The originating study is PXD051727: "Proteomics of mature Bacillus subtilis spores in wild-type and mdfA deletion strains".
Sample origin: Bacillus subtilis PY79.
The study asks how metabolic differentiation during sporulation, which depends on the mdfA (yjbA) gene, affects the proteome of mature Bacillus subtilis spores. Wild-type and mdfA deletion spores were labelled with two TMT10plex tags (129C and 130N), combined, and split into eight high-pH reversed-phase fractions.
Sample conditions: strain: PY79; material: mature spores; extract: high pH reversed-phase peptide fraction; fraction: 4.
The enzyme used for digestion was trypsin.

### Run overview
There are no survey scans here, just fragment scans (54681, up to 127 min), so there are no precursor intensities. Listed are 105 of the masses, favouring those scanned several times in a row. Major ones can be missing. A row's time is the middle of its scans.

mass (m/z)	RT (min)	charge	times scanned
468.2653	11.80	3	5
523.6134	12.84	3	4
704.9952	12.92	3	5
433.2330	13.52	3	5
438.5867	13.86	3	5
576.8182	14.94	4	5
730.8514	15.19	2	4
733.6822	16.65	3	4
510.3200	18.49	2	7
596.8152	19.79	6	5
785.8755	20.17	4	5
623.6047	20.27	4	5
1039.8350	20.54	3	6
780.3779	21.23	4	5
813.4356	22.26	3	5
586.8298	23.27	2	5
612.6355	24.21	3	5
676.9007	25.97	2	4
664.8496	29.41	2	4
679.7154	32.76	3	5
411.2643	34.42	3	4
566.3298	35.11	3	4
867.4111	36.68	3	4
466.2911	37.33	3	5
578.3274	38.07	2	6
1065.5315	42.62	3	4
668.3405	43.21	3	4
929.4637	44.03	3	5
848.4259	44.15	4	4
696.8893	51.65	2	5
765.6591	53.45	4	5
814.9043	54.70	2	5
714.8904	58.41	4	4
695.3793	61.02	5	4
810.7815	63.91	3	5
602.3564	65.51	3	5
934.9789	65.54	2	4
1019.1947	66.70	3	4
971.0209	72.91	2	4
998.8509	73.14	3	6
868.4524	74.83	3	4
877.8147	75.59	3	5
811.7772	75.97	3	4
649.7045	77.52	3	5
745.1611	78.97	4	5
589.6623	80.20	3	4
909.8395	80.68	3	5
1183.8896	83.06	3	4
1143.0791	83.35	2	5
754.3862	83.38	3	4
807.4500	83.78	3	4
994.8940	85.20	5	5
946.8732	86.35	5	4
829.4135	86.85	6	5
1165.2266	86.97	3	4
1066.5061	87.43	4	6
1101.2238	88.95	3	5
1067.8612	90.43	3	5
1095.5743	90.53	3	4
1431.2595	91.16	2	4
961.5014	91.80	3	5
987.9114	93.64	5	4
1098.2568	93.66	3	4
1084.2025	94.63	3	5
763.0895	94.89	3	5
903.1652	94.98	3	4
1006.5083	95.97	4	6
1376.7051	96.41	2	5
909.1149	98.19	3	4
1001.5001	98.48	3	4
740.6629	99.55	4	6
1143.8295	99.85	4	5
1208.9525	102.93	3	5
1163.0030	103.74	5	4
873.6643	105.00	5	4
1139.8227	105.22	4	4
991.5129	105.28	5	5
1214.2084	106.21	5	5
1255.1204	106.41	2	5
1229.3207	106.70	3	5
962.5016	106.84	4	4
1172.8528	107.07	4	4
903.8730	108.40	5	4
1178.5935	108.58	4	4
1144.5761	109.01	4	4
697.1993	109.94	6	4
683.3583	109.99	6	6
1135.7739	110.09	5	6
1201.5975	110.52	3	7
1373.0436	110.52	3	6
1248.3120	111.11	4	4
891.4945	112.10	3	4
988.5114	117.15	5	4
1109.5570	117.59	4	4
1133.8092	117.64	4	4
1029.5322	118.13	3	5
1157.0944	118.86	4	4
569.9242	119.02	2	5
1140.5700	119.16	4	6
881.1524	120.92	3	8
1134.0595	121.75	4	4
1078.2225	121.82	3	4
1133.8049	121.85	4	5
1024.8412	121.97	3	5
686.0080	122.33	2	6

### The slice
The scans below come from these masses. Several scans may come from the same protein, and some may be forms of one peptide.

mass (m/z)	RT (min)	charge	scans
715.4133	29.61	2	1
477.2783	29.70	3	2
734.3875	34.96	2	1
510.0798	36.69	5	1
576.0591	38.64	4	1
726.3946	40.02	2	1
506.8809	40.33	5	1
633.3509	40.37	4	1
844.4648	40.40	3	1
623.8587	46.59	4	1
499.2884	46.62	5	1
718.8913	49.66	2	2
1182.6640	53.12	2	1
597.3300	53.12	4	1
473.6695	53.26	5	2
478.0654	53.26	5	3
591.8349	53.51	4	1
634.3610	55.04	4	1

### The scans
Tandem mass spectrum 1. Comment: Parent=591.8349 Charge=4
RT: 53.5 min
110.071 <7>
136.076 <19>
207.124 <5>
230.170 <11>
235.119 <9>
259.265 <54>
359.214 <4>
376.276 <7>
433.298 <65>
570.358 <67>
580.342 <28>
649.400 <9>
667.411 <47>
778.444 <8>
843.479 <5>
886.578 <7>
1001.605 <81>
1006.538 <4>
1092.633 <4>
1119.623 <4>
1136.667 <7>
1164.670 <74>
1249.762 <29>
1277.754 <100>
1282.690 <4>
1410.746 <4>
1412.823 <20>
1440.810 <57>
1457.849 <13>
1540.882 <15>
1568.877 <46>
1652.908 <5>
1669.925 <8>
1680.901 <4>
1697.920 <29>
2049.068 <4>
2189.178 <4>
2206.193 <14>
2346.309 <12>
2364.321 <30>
Plausible peptides:
1. (+229.16)-EGLK(+229.16)DYLYQEPHGK(+229.16): near certain
Fragment annotation:
y1	376.276
y2	433.298
y3	570.358
y4	667.411
b1	359.214
b4	886.578
b5	1001.605
b6	1164.670
b7	1277.754
b8	1440.810
b9	1568.877
b10	1697.920
y4-H2O	649.400
y5-H2O	778.444
b10-NH3	1680.901
a6	1136.667
a7	1249.762
a8	1412.823
a9	1540.882
a10	1669.925
parent	2364.321
int PH-CO	207.124
int PH	235.119
immonium H	110.071
immonium Y	136.076
cleaved tag	230.170

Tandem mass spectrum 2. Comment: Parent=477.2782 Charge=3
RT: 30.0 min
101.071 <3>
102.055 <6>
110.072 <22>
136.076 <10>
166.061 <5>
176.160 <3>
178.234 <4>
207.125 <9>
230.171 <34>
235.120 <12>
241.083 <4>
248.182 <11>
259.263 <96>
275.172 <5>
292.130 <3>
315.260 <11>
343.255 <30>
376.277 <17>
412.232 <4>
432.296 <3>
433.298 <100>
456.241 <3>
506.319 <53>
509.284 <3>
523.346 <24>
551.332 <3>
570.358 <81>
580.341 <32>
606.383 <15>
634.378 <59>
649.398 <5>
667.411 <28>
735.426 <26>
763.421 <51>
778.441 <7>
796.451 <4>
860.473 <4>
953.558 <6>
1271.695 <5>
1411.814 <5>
Relative to scan 1, this peptide measures about 934.50 Da lighter. Shared peaks include that scan's y1, y2, y3 and y4. Shifted by that mass: scan 1's b7 to 343.255 (b1 here), b8 to 506.319 (b2 here), b9 to 634.378 (b3 here), b10 to 763.421 (b4 here).
Plausible peptides:
1. (+229.16)-LYQEPHGK(+229.16): near certain
Fragment annotation:
y1	376.277
y2	433.298
y3	570.358
y4	667.411
y5	796.451
b1	343.255
b2	506.319
b3	634.378
b4	763.421
b5	860.473
y4-H2O	649.398
y5-H2O	778.441
a1	315.260
a3	606.383
a4	735.426
int PH-CO	207.125
int PH	235.120
int YQ	292.130
immonium Q	101.071
immonium E	102.055
immonium H	110.072
immonium Y	136.076
cleaved tag	230.171

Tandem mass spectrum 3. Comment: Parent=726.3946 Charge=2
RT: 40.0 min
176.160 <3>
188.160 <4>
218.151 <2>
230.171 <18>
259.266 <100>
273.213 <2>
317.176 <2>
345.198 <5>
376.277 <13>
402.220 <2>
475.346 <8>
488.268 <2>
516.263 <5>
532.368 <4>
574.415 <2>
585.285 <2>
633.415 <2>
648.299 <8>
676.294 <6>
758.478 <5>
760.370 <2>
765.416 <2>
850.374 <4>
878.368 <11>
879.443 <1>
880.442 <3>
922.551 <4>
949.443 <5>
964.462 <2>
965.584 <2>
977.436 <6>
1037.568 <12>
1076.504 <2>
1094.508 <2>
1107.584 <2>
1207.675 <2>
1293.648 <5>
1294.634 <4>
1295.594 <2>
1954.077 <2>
Plausible peptides:
1. (+229.16)-DGNC(+57.02)W(+15.99)VVK(+229.16): very likely
Fragment annotation:
y1	376.277
y2	475.346
y3	574.415
y7	1107.584
b1	345.198
b2	402.220
b3	516.263
b4	676.294
b5	878.368
b6	977.436
b7	1076.504
y4-H2O	758.478
a3	488.268
a4	648.299
a5	850.374
a6	949.443
cleaved tag	230.171

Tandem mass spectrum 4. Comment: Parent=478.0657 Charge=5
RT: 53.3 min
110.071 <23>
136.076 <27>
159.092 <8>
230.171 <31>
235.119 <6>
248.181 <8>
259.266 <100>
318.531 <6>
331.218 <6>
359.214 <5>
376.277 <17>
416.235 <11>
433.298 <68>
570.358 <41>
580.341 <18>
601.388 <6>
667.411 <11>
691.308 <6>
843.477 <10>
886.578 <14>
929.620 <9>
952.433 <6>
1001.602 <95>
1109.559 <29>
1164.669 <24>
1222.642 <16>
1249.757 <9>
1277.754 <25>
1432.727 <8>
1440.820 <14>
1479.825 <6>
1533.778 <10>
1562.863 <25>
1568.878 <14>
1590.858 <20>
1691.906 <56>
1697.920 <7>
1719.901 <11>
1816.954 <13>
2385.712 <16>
Against scan 1, the neutral mass is about 21.98 Da heavier. The peaks in common include that scan's b6, b7, b8, b9, y1, y2, y3 and y4. Shifted by that mass: that scan's b10 to 1719.901.
Plausible peptides:
1. (+229.16)-EGLK(+229.16)DYLYQEPHGK(+229.16) with a sodium ion in place of a proton (+21.982 Da) (unlocalised): very likely
Fragment annotation:
y1	376.277
y2	433.298
y3	570.358
y4	667.411
y7	1109.559
y8	1222.642
b1	359.214
b2	416.235
b4	886.578
b5	1001.602
b6	1164.669
b7	1277.754
b8	1440.820
b9	1568.878
b10	1719.901
b11	1816.954
a1	331.218
a7	1249.757
a10	1691.906
int PH	235.119
immonium H	110.071
immonium Y	136.076
cleaved tag	230.171

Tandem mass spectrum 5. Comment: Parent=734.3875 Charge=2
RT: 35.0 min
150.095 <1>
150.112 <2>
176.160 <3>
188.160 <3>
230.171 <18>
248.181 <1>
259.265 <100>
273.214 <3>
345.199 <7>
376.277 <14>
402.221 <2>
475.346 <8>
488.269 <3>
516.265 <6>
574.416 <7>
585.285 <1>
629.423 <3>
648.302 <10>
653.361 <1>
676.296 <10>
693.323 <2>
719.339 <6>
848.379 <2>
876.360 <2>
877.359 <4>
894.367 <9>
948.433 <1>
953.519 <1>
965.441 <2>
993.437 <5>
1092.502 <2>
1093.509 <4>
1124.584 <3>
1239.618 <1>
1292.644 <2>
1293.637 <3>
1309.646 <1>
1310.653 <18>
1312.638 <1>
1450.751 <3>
Against scan 3, the neutral mass is about 15.99 Da heavier. The peaks in common include that scan's b1, b2, b3, b4, y1, y2 and y3. Shifted by that mass: that scan's b5 to 894.367, b6 to 993.437, b7 to 1092.502.
Plausible peptides:
1. (+229.16)-DGNC(+57.02)W(+31.99)VVK(+229.16): very likely
Fragment annotation:
y1	376.277
y2	475.346
y3	574.416
b1	345.199
b2	402.221
b3	516.265
b4	676.296
b5	894.367
b6	993.437
b7	1092.502
b5-H2O	876.360
a3	488.269
a4	648.302
a6	965.441
cleaved tag	230.171

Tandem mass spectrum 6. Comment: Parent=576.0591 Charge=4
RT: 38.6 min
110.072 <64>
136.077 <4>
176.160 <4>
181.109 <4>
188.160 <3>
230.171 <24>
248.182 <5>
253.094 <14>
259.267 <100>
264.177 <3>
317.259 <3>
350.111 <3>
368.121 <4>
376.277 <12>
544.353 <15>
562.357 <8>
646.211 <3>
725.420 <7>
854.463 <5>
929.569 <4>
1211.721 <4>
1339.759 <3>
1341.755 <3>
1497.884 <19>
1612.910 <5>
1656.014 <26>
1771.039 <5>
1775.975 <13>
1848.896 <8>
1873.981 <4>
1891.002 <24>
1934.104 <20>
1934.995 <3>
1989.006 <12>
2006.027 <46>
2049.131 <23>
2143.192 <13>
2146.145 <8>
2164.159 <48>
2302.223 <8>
Plausible peptides:
1. HDDYDSK(+229.16)K(+229.16)EYWK(+229.16): near certain
Fragment annotation:
y1	376.277
y2	562.357
y3	725.420
y4	854.463
y5	1211.721
y7	1656.014
y8	1771.039
y9	1934.104
y10	2049.131
y11	2164.159
b2	253.094
b3	368.121
b5	646.211
y11-H2O	2146.145
b3-H2O	350.111
immonium H	110.072
immonium Y	136.077
cleaved tag	230.171

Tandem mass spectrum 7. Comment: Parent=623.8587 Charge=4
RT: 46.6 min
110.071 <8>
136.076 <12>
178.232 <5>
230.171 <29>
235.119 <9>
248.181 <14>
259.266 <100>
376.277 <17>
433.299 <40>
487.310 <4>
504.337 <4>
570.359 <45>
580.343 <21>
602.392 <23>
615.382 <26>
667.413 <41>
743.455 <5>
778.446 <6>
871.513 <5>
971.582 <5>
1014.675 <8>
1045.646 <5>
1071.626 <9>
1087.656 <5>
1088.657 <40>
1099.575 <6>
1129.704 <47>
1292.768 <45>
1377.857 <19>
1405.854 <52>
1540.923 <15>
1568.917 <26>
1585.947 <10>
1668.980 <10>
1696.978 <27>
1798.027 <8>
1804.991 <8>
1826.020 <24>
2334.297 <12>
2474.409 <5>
Compared with scan 1, this peptide measures about 128.10 Da heavier. Recurring here: that scan's y1, y2, y3 and y4. Shifted by that mass: scan 1's b1 to 487.310 (b2 here), b4 to 1014.675 (b5 here), b5 to 1129.704 (b6 here), b6 to 1292.768 (b7 here), b7 to 1405.854 (b8 here).
Plausible peptides:
1. (+229.16)-KEGLK(+229.16)DYLYQEPHGK(+229.16): toss-up
2. K(+229.16)EGLK(+229.16)DYLYQEPHGK(+229.16): toss-up
Fragment annotation (top candidate):
y1	376.277
y2	433.299
y3	570.359
y4	667.413
b2	487.310
b5	1014.675
b6	1129.704
b7	1292.768
b8	1405.854
b9	1568.917
b10	1696.978
b11	1826.020
y5-H2O	778.446
a8	1377.857
a9	1540.923
a10	1668.980
a11	1798.027
int PH	235.119
immonium H	110.071
immonium Y	136.076
cleaved tag	230.171

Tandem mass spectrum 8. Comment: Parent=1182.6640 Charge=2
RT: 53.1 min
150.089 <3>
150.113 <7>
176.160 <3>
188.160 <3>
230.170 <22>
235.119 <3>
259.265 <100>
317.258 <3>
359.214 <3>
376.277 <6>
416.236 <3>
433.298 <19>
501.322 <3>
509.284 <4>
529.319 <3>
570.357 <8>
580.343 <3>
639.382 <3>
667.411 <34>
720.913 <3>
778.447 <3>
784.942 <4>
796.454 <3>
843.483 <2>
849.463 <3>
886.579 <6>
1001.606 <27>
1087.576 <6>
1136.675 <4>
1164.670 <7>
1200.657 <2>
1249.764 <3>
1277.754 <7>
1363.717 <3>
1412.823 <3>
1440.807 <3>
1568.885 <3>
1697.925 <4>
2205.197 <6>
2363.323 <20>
Same neutral mass as scan 1, in a different charge state and at about the same time. The peaks in common include that scan's b7, b8, b9, b10, y1, y2, y3 and y4.
Plausible peptides:
1. (+229.16)-EGLK(+229.16)DYLYQEPHGK(+229.16): near certain
Fragment annotation:
y1	376.277
y2	433.298
y3	570.357
y4	667.411
y5	796.454
y7	1087.576
y8	1200.657
y9	1363.717
b1	359.214
b2	416.236
b3	529.319
b4	886.579
b5	1001.606
b6	1164.670
b7	1277.754
b7++	639.382
b8	1440.807
b8++	720.913
b9	1568.885
b9++	784.942
b10	1697.925
b10++	849.463
y5-H2O	778.447
a3	501.322
a6	1136.675
a7	1249.764
a8	1412.823
int PH	235.119
cleaved tag	230.170

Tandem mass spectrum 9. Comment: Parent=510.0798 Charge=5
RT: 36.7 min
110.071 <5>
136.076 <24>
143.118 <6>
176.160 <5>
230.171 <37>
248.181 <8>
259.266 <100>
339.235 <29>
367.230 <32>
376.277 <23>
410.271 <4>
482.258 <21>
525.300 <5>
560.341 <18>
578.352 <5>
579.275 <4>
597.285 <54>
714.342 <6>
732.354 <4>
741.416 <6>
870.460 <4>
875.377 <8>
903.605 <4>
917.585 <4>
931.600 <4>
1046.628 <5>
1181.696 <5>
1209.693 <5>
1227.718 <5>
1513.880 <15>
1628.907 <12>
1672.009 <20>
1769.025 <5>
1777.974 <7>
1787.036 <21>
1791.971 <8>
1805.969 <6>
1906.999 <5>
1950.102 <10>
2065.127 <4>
Plausible peptides:
1. (+229.16)-HDDYDSK(+229.16)K(+229.16)EYW(+15.99)K(+229.16): very likely
Fragment annotation:
y1	376.277
y2	578.352
y3	741.416
y4	870.460
y5	1227.718
y7	1672.009
y8	1787.036
y9	1950.102
y10	2065.127
b1	367.230
b2	482.258
b3	597.285
b5	875.377
b9	1805.969
y2-H2O	560.341
y8-H2O	1769.025
b3-H2O	579.275
a1	339.235
a9	1777.974
int DSK(+229.16)K(+229.16)	917.585
int SK(+229.16)K(+229.16)E	931.600
immonium H	110.071
immonium Y	136.076
cleaved tag	230.171

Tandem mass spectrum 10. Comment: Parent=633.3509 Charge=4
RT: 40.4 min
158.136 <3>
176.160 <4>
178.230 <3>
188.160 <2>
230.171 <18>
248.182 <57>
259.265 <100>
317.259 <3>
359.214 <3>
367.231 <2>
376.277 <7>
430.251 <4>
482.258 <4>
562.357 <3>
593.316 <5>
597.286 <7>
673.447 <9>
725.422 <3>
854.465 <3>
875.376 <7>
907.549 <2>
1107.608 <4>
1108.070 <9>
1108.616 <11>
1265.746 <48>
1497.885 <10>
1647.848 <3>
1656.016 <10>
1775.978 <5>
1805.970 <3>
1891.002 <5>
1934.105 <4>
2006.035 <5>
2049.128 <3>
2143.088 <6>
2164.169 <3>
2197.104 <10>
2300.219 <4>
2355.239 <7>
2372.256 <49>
Against scan 6, this peptide measures about 229.17 Da heavier. Shared peaks include scan 6's y1, y2, y3, y4, y7, y9, y10 and y11. Shifted by that mass: scan 6's b2 to 482.258, b3 to 597.286, b5 to 875.376.
Plausible peptides:
1. (+229.16)-HDDYDSK(+229.16)K(+229.16)EYWK(+229.16): very likely
Fragment annotation:
y1	376.277
y2	562.357
y3	725.422
y4	854.465
y7	1656.016
y9	1934.105
y10	2049.128
y11	2164.169
b1	367.231
b2	482.258
b3	597.286
b5	875.376
b9	1805.970
cleaved tag	230.171

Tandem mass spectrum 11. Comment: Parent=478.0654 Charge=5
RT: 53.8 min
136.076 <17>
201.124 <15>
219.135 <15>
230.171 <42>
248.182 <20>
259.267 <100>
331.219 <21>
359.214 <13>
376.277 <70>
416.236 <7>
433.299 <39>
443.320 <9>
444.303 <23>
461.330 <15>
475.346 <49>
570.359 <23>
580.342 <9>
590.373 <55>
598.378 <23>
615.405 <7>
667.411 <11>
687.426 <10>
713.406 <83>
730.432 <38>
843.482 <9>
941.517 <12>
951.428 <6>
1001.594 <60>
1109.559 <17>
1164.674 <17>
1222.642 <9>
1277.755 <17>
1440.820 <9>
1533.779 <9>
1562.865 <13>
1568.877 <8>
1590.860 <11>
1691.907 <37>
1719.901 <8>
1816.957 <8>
The same precursor as scan 4. Recurring here: that scan's b10, b11, y1, y2, y3, y4, y7 and y8.
Plausible peptides:
1. (+229.16)-EGLK(+229.16)DYLYQEPHGK(+229.16) + a sodium ion in place of a proton (+21.982 Da) (site open): very likely
Fragment annotation:
y1	376.277
y2	433.299
y3	570.359
y4	667.411
y7	1109.559
y8	1222.642
b1	359.214
b2	416.236
b6	1164.674
b7	1277.755
b8	1440.820
b9	1568.877
b10	1719.901
b11	1816.957
a1	331.219
a10	1691.907
immonium Y	136.076
cleaved tag	230.171

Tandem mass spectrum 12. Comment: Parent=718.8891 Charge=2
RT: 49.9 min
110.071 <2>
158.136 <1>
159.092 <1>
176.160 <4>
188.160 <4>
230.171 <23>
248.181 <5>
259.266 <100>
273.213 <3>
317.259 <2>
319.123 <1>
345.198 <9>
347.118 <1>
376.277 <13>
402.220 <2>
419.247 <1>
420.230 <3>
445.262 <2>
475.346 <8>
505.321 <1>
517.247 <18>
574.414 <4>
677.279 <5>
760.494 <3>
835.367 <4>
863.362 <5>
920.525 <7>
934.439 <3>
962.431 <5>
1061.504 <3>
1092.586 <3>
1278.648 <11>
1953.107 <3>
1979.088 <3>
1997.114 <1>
Against scan 3, the neutral mass is about 15.01 Da lighter. The peaks in common include scan 3's b1, b2, y1, y2 and y3. Shifted by that mass: scan 3's b5 to 863.362, b6 to 962.431, b7 to 1061.504.
Plausible peptides:
1. (+229.16)-DGN(+0.98)C(+57.02)WVVK(+229.16): near certain
Fragment annotation:
y1	376.277
y2	475.346
y3	574.414
y4	760.494
y5	920.525
b1	345.198
b2	402.220
b3	517.247
b4	677.279
b5	863.362
b6	962.431
b7	1061.504
a5	835.367
immonium W	159.092
cleaved tag	230.171

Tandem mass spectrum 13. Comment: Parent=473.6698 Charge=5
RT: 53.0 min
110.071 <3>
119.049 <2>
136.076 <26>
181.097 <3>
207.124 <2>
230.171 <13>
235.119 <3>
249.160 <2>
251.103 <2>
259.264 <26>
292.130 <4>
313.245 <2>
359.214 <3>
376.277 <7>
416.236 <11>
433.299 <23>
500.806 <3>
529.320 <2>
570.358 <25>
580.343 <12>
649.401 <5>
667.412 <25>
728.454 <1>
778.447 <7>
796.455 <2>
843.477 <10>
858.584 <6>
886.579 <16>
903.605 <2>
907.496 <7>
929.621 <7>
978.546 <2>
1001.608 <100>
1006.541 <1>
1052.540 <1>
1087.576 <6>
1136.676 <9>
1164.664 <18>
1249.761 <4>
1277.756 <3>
The same neutral mass as scan 8, at another charge and at about the same time. The peaks in common include that scan's b6, b7, y1, y2, y3, y4, y5 and y7.
Plausible peptides:
1. (+229.16)-EGLK(+229.16)DYLYQEPHGK(+229.16): near certain
Fragment annotation:
y1	376.277
y2	433.299
y3	570.358
y4	667.412
y5	796.455
y7	1087.576
b1	359.214
b2	416.236
b3	529.320
b4	886.579
b5	1001.608
b6	1164.664
b7	1277.756
y4-H2O	649.401
y5-H2O	778.447
a4	858.584
a6	1136.676
a7	1249.761
int PH-CO	207.124
int PH	235.119
int YQ	292.130
immonium H	110.071
immonium Y	136.076
cleaved tag	230.171

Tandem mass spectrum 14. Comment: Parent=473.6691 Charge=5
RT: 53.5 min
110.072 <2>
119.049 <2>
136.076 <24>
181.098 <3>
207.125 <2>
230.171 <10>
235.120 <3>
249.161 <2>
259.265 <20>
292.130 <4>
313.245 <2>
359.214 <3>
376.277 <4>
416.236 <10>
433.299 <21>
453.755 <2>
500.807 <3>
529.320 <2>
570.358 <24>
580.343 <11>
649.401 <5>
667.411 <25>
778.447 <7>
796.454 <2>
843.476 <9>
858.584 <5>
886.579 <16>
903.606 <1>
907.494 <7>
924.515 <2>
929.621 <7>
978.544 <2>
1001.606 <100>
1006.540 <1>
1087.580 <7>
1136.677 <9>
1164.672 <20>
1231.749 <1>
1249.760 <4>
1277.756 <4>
The same neutral mass as scan 1, at another charge and at about the same time. Shared peaks include that scan's b4, b5, b6, b7, y1, y2, y3 and y4.
Plausible peptides:
1. (+229.16)-EGLK(+229.16)DYLYQEPHGK(+229.16): near certain
Fragment annotation:
y1	376.277
y2	433.299
y3	570.358
y4	667.411
y5	796.454
y6	924.515
y7	1087.580
b1	359.214
b2	416.236
b3	529.320
b4	886.579
b5	1001.606
b6	1164.672
b7	1277.756
y4-H2O	649.401
y5-H2O	778.447
y6-NH3	907.494
y6-H2O++	453.755
a4	858.584
a6	1136.677
a7	1249.760
int PH-CO	207.125
int PH	235.120
int YQ	292.130
immonium H	110.072
immonium Y	136.076
cleaved tag	230.171

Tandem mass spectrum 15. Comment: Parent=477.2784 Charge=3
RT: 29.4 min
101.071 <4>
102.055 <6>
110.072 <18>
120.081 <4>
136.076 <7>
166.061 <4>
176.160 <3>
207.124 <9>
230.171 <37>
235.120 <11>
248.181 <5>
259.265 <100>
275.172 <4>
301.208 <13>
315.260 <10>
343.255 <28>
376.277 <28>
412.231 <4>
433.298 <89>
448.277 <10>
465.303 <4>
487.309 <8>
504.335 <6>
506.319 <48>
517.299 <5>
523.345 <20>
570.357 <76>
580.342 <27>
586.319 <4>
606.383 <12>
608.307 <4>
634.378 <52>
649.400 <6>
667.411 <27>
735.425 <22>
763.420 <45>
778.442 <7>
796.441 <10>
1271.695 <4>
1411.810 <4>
The same precursor as scan 2. The peaks in common include that scan's b1, b2, b3, b4, y1, y2, y3 and y4.
Plausible peptides:
1. (+229.16)-LYQEPHGK(+229.16): near certain
Fragment annotation:
y1	376.277
y2	433.298
y3	570.357
y4	667.411
b1	343.255
b2	506.319
b3	634.378
b4	763.420
y4-H2O	649.400
y5-H2O	778.442
a1	315.260
a3	606.383
a4	735.425
int PH-CO	207.124
int PH	235.120
immonium Q	101.071
immonium E	102.055
immonium H	110.072
immonium Y	136.076
cleaved tag	230.171

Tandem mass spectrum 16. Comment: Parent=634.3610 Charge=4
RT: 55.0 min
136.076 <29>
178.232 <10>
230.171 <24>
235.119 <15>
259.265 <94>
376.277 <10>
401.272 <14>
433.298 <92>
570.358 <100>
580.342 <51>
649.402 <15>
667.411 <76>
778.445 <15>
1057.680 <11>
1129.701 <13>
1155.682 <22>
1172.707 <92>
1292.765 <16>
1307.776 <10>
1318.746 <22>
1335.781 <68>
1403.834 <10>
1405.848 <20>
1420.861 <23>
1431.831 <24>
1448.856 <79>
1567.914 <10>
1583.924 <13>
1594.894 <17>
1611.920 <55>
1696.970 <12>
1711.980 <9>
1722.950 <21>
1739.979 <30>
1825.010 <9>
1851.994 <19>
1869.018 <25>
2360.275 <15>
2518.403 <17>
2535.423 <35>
Plausible peptides: unknown

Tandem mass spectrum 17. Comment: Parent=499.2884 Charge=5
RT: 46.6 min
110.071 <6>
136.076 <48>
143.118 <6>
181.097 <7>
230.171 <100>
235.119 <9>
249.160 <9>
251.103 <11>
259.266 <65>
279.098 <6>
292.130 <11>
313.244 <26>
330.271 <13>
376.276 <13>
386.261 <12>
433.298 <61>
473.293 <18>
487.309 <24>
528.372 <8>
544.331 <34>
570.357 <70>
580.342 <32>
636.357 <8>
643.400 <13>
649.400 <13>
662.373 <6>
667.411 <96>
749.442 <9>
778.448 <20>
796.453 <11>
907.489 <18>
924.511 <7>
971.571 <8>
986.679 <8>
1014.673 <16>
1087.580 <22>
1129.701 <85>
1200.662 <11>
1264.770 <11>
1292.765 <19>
Compared with scan 8, the neutral mass is about 128.09 Da heavier. The peaks in common include scan 8's y1, y2, y3, y4, y5, y7 and y8. Shifted by that mass: scan 8's b1 to 487.309 (b2 here), b2 to 544.331 (b3 here), b4 to 1014.673 (b5 here), b5 to 1129.701 (b6 here), b6 to 1292.765 (b7 here).
Plausible peptides:
1. K(+229.16)EGLK(+229.16)DYLYQEPHGK(+229.16): likely
2. (+229.16)-KEGLK(+229.16)DYLYQEPHGK(+229.16): long shot
Fragment annotation (top candidate):
y1	376.276
y2	433.298
y3	570.357
y4	667.411
y5	796.453
y6	924.511
y7	1087.580
y8	1200.662
b2	487.309
b3	544.331
b5	1014.673
b6	1129.701
b7	1292.765
y4-H2O	649.400
y5-H2O	778.448
y6-NH3	907.489
a1	330.271
a5	986.679
a7	1264.770
int PH	235.119
int DY-CO	251.103
int DY	279.098
int YQ	292.130
int K(+229.16)D	473.293
int GLK(+229.16)	528.372
int K(+229.16)DY	636.357
int GLK(+229.16)D	643.400
int LK(+229.16)DY	749.442
immonium H	110.071
immonium Y	136.076
cleaved tag	230.171

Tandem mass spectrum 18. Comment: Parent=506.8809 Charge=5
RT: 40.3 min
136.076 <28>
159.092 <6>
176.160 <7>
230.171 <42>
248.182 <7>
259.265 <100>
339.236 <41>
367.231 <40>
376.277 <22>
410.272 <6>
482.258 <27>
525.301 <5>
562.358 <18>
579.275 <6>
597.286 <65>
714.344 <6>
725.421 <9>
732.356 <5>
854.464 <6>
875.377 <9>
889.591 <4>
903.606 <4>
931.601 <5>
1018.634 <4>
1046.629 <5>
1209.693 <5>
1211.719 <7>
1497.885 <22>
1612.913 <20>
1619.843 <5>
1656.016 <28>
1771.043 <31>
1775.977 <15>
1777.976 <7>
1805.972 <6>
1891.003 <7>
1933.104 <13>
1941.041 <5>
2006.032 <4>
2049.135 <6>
The same neutral mass as scan 10, in a different charge state and at about the same time. Recurring here: scan 10's b5, b9, y1, y2, y3, y4, y7 and y10.
Plausible peptides:
1. (+229.16)-HDDYDSK(+229.16)K(+229.16)EYWK(+229.16): near certain
Fragment annotation:
y1	376.277
y2	562.358
y3	725.421
y4	854.464
y5	1211.719
y7	1656.016
y8	1771.043
y10	2049.135
b1	367.231
b2	482.258
b3	597.286
b5	875.377
b9	1805.972
b3-H2O	579.275
a1	339.236
a9	1777.976
int SK(+229.16)K(+229.16)E	931.601
immonium Y	136.076
immonium W	159.092
cleaved tag	230.171

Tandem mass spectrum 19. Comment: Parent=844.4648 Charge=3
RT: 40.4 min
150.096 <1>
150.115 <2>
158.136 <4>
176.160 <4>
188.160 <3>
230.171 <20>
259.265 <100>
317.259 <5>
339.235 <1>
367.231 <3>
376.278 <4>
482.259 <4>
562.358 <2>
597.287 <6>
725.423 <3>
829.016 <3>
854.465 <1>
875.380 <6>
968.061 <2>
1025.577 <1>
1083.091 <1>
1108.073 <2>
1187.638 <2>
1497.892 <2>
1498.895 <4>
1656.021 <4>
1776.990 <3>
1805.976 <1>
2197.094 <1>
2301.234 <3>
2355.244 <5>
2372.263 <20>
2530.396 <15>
Plausible peptides:
1. (+229.16)-HDDYDSK(+229.16)K(+229.16)EYWK(+229.16) isolated at M+1: near certain
Fragment annotation:
y1	376.278
y2	562.358
y3	725.423
y4	854.465
y7	1656.021
b1	367.231
b2	482.259
b3	597.287
b5	875.380
b9	1805.976
a1	339.235
parent	2530.396
cleaved tag	230.171

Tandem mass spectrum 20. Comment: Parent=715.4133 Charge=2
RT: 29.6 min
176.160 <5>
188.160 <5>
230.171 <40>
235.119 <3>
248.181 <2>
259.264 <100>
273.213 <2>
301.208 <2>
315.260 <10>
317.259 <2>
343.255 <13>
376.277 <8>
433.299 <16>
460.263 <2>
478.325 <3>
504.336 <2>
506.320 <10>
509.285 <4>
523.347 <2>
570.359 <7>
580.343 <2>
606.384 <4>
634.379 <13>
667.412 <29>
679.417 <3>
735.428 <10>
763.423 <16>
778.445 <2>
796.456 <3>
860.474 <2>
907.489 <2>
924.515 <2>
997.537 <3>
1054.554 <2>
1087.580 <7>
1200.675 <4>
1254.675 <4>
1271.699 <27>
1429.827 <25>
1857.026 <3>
The same neutral mass as scan 2, at another charge and at about the same time. The peaks in common include scan 2's b3, b4, b5, y1, y2, y3, y4 and y5.
Plausible peptides:
1. (+229.16)-LYQEPHGK(+229.16): near certain
Fragment annotation:
y1	376.277
y2	433.299
y3	570.359
y4	667.412
y5	796.456
y6	924.515
y7	1087.580
b1	343.255
b2	506.320
b3	634.379
b4	763.423
b5	860.474
b6	997.537
b7	1054.554
y5-H2O	778.445
y6-NH3	907.489
a1	315.260
a2	478.325
a3	606.384
a4	735.428
parent	1429.827
cleaved tag	230.171

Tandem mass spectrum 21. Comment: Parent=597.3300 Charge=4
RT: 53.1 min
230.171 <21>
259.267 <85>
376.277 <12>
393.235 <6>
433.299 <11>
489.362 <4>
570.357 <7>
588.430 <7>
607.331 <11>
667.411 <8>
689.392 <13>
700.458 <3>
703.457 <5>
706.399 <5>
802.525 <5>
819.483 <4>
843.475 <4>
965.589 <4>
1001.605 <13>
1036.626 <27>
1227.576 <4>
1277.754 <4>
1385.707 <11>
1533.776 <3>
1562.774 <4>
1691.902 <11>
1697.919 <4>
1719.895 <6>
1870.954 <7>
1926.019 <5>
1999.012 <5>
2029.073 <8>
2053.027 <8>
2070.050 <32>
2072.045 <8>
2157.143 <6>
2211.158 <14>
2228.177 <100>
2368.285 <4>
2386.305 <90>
Plausible peptides:
1. (+229.16)-EGLK(+229.16)DYLYQEPHGK(+229.16) with a sodium ion in place of a proton (+21.982 Da) (unlocalised): toss-up
Fragment annotation:
y1	376.277
y2	433.299
y3	570.357
y4	667.411
y9	1385.707
b5	1001.605
b7	1277.754
b10	1719.895
a10	1691.902
parent	2386.305
cleaved tag	230.171

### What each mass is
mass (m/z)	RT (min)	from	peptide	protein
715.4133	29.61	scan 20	(+229.16)-LYQEPHGK(+229.16)	cotG
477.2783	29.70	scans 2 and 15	(+229.16)-LYQEPHGK(+229.16)	cotG
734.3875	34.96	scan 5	(+229.16)-DGNC(+57.02)W(+31.99)VVK(+229.16)	cotG
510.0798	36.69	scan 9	(+229.16)-HDDYDSK(+229.16)K(+229.16)EYW(+15.99)K(+229.16)	cotG
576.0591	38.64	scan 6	HDDYDSK(+229.16)K(+229.16)EYWK(+229.16)	cotG
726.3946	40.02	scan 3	(+229.16)-DGNC(+57.02)W(+15.99)VVK(+229.16)	cotG
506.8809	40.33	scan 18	(+229.16)-HDDYDSK(+229.16)K(+229.16)EYWK(+229.16)	cotG
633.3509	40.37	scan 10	(+229.16)-HDDYDSK(+229.16)K(+229.16)EYWK(+229.16)	cotG
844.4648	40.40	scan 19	(+229.16)-HDDYDSK(+229.16)K(+229.16)EYWK(+229.16) isolated at M+1	cotG
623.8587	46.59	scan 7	(+229.16)-KEGLK(+229.16)DYLYQEPHGK(+229.16) (site uncertain)	cotG
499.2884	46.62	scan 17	K(+229.16)EGLK(+229.16)DYLYQEPHGK(+229.16) (site uncertain)	cotG
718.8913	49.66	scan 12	(+229.16)-DGN(+0.98)C(+57.02)WVVK(+229.16)	cotG
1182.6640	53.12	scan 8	(+229.16)-EGLK(+229.16)DYLYQEPHGK(+229.16)	cotG
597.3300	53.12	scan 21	(+229.16)-EGLK(+229.16)DYLYQEPHGK(+229.16) with a sodium ion in place of a proton (+21.982 Da) (unlocalised) (only a guess)	cotG, if the peptide is right
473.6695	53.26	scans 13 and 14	(+229.16)-EGLK(+229.16)DYLYQEPHGK(+229.16)	cotG
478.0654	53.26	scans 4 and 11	(+229.16)-EGLK(+229.16)DYLYQEPHGK(+229.16), carrying a sodium ion in place of a proton (+21.982 Da) at an undetermined site	cotG
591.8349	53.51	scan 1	(+229.16)-EGLK(+229.16)DYLYQEPHGK(+229.16)	cotG
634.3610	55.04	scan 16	unknown	-

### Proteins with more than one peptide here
- Scans 1, 2, 3, 4, 5, 6, 7, 8, 9, 10, 11, 12, 13, 14, 15, 17, 18, 19 and 20: 5 peptides of Spore coat protein G (cotG, P39801). These scans cover residues 18-32 and 172-191 of its 195 residues. Scan 21 may belong here too.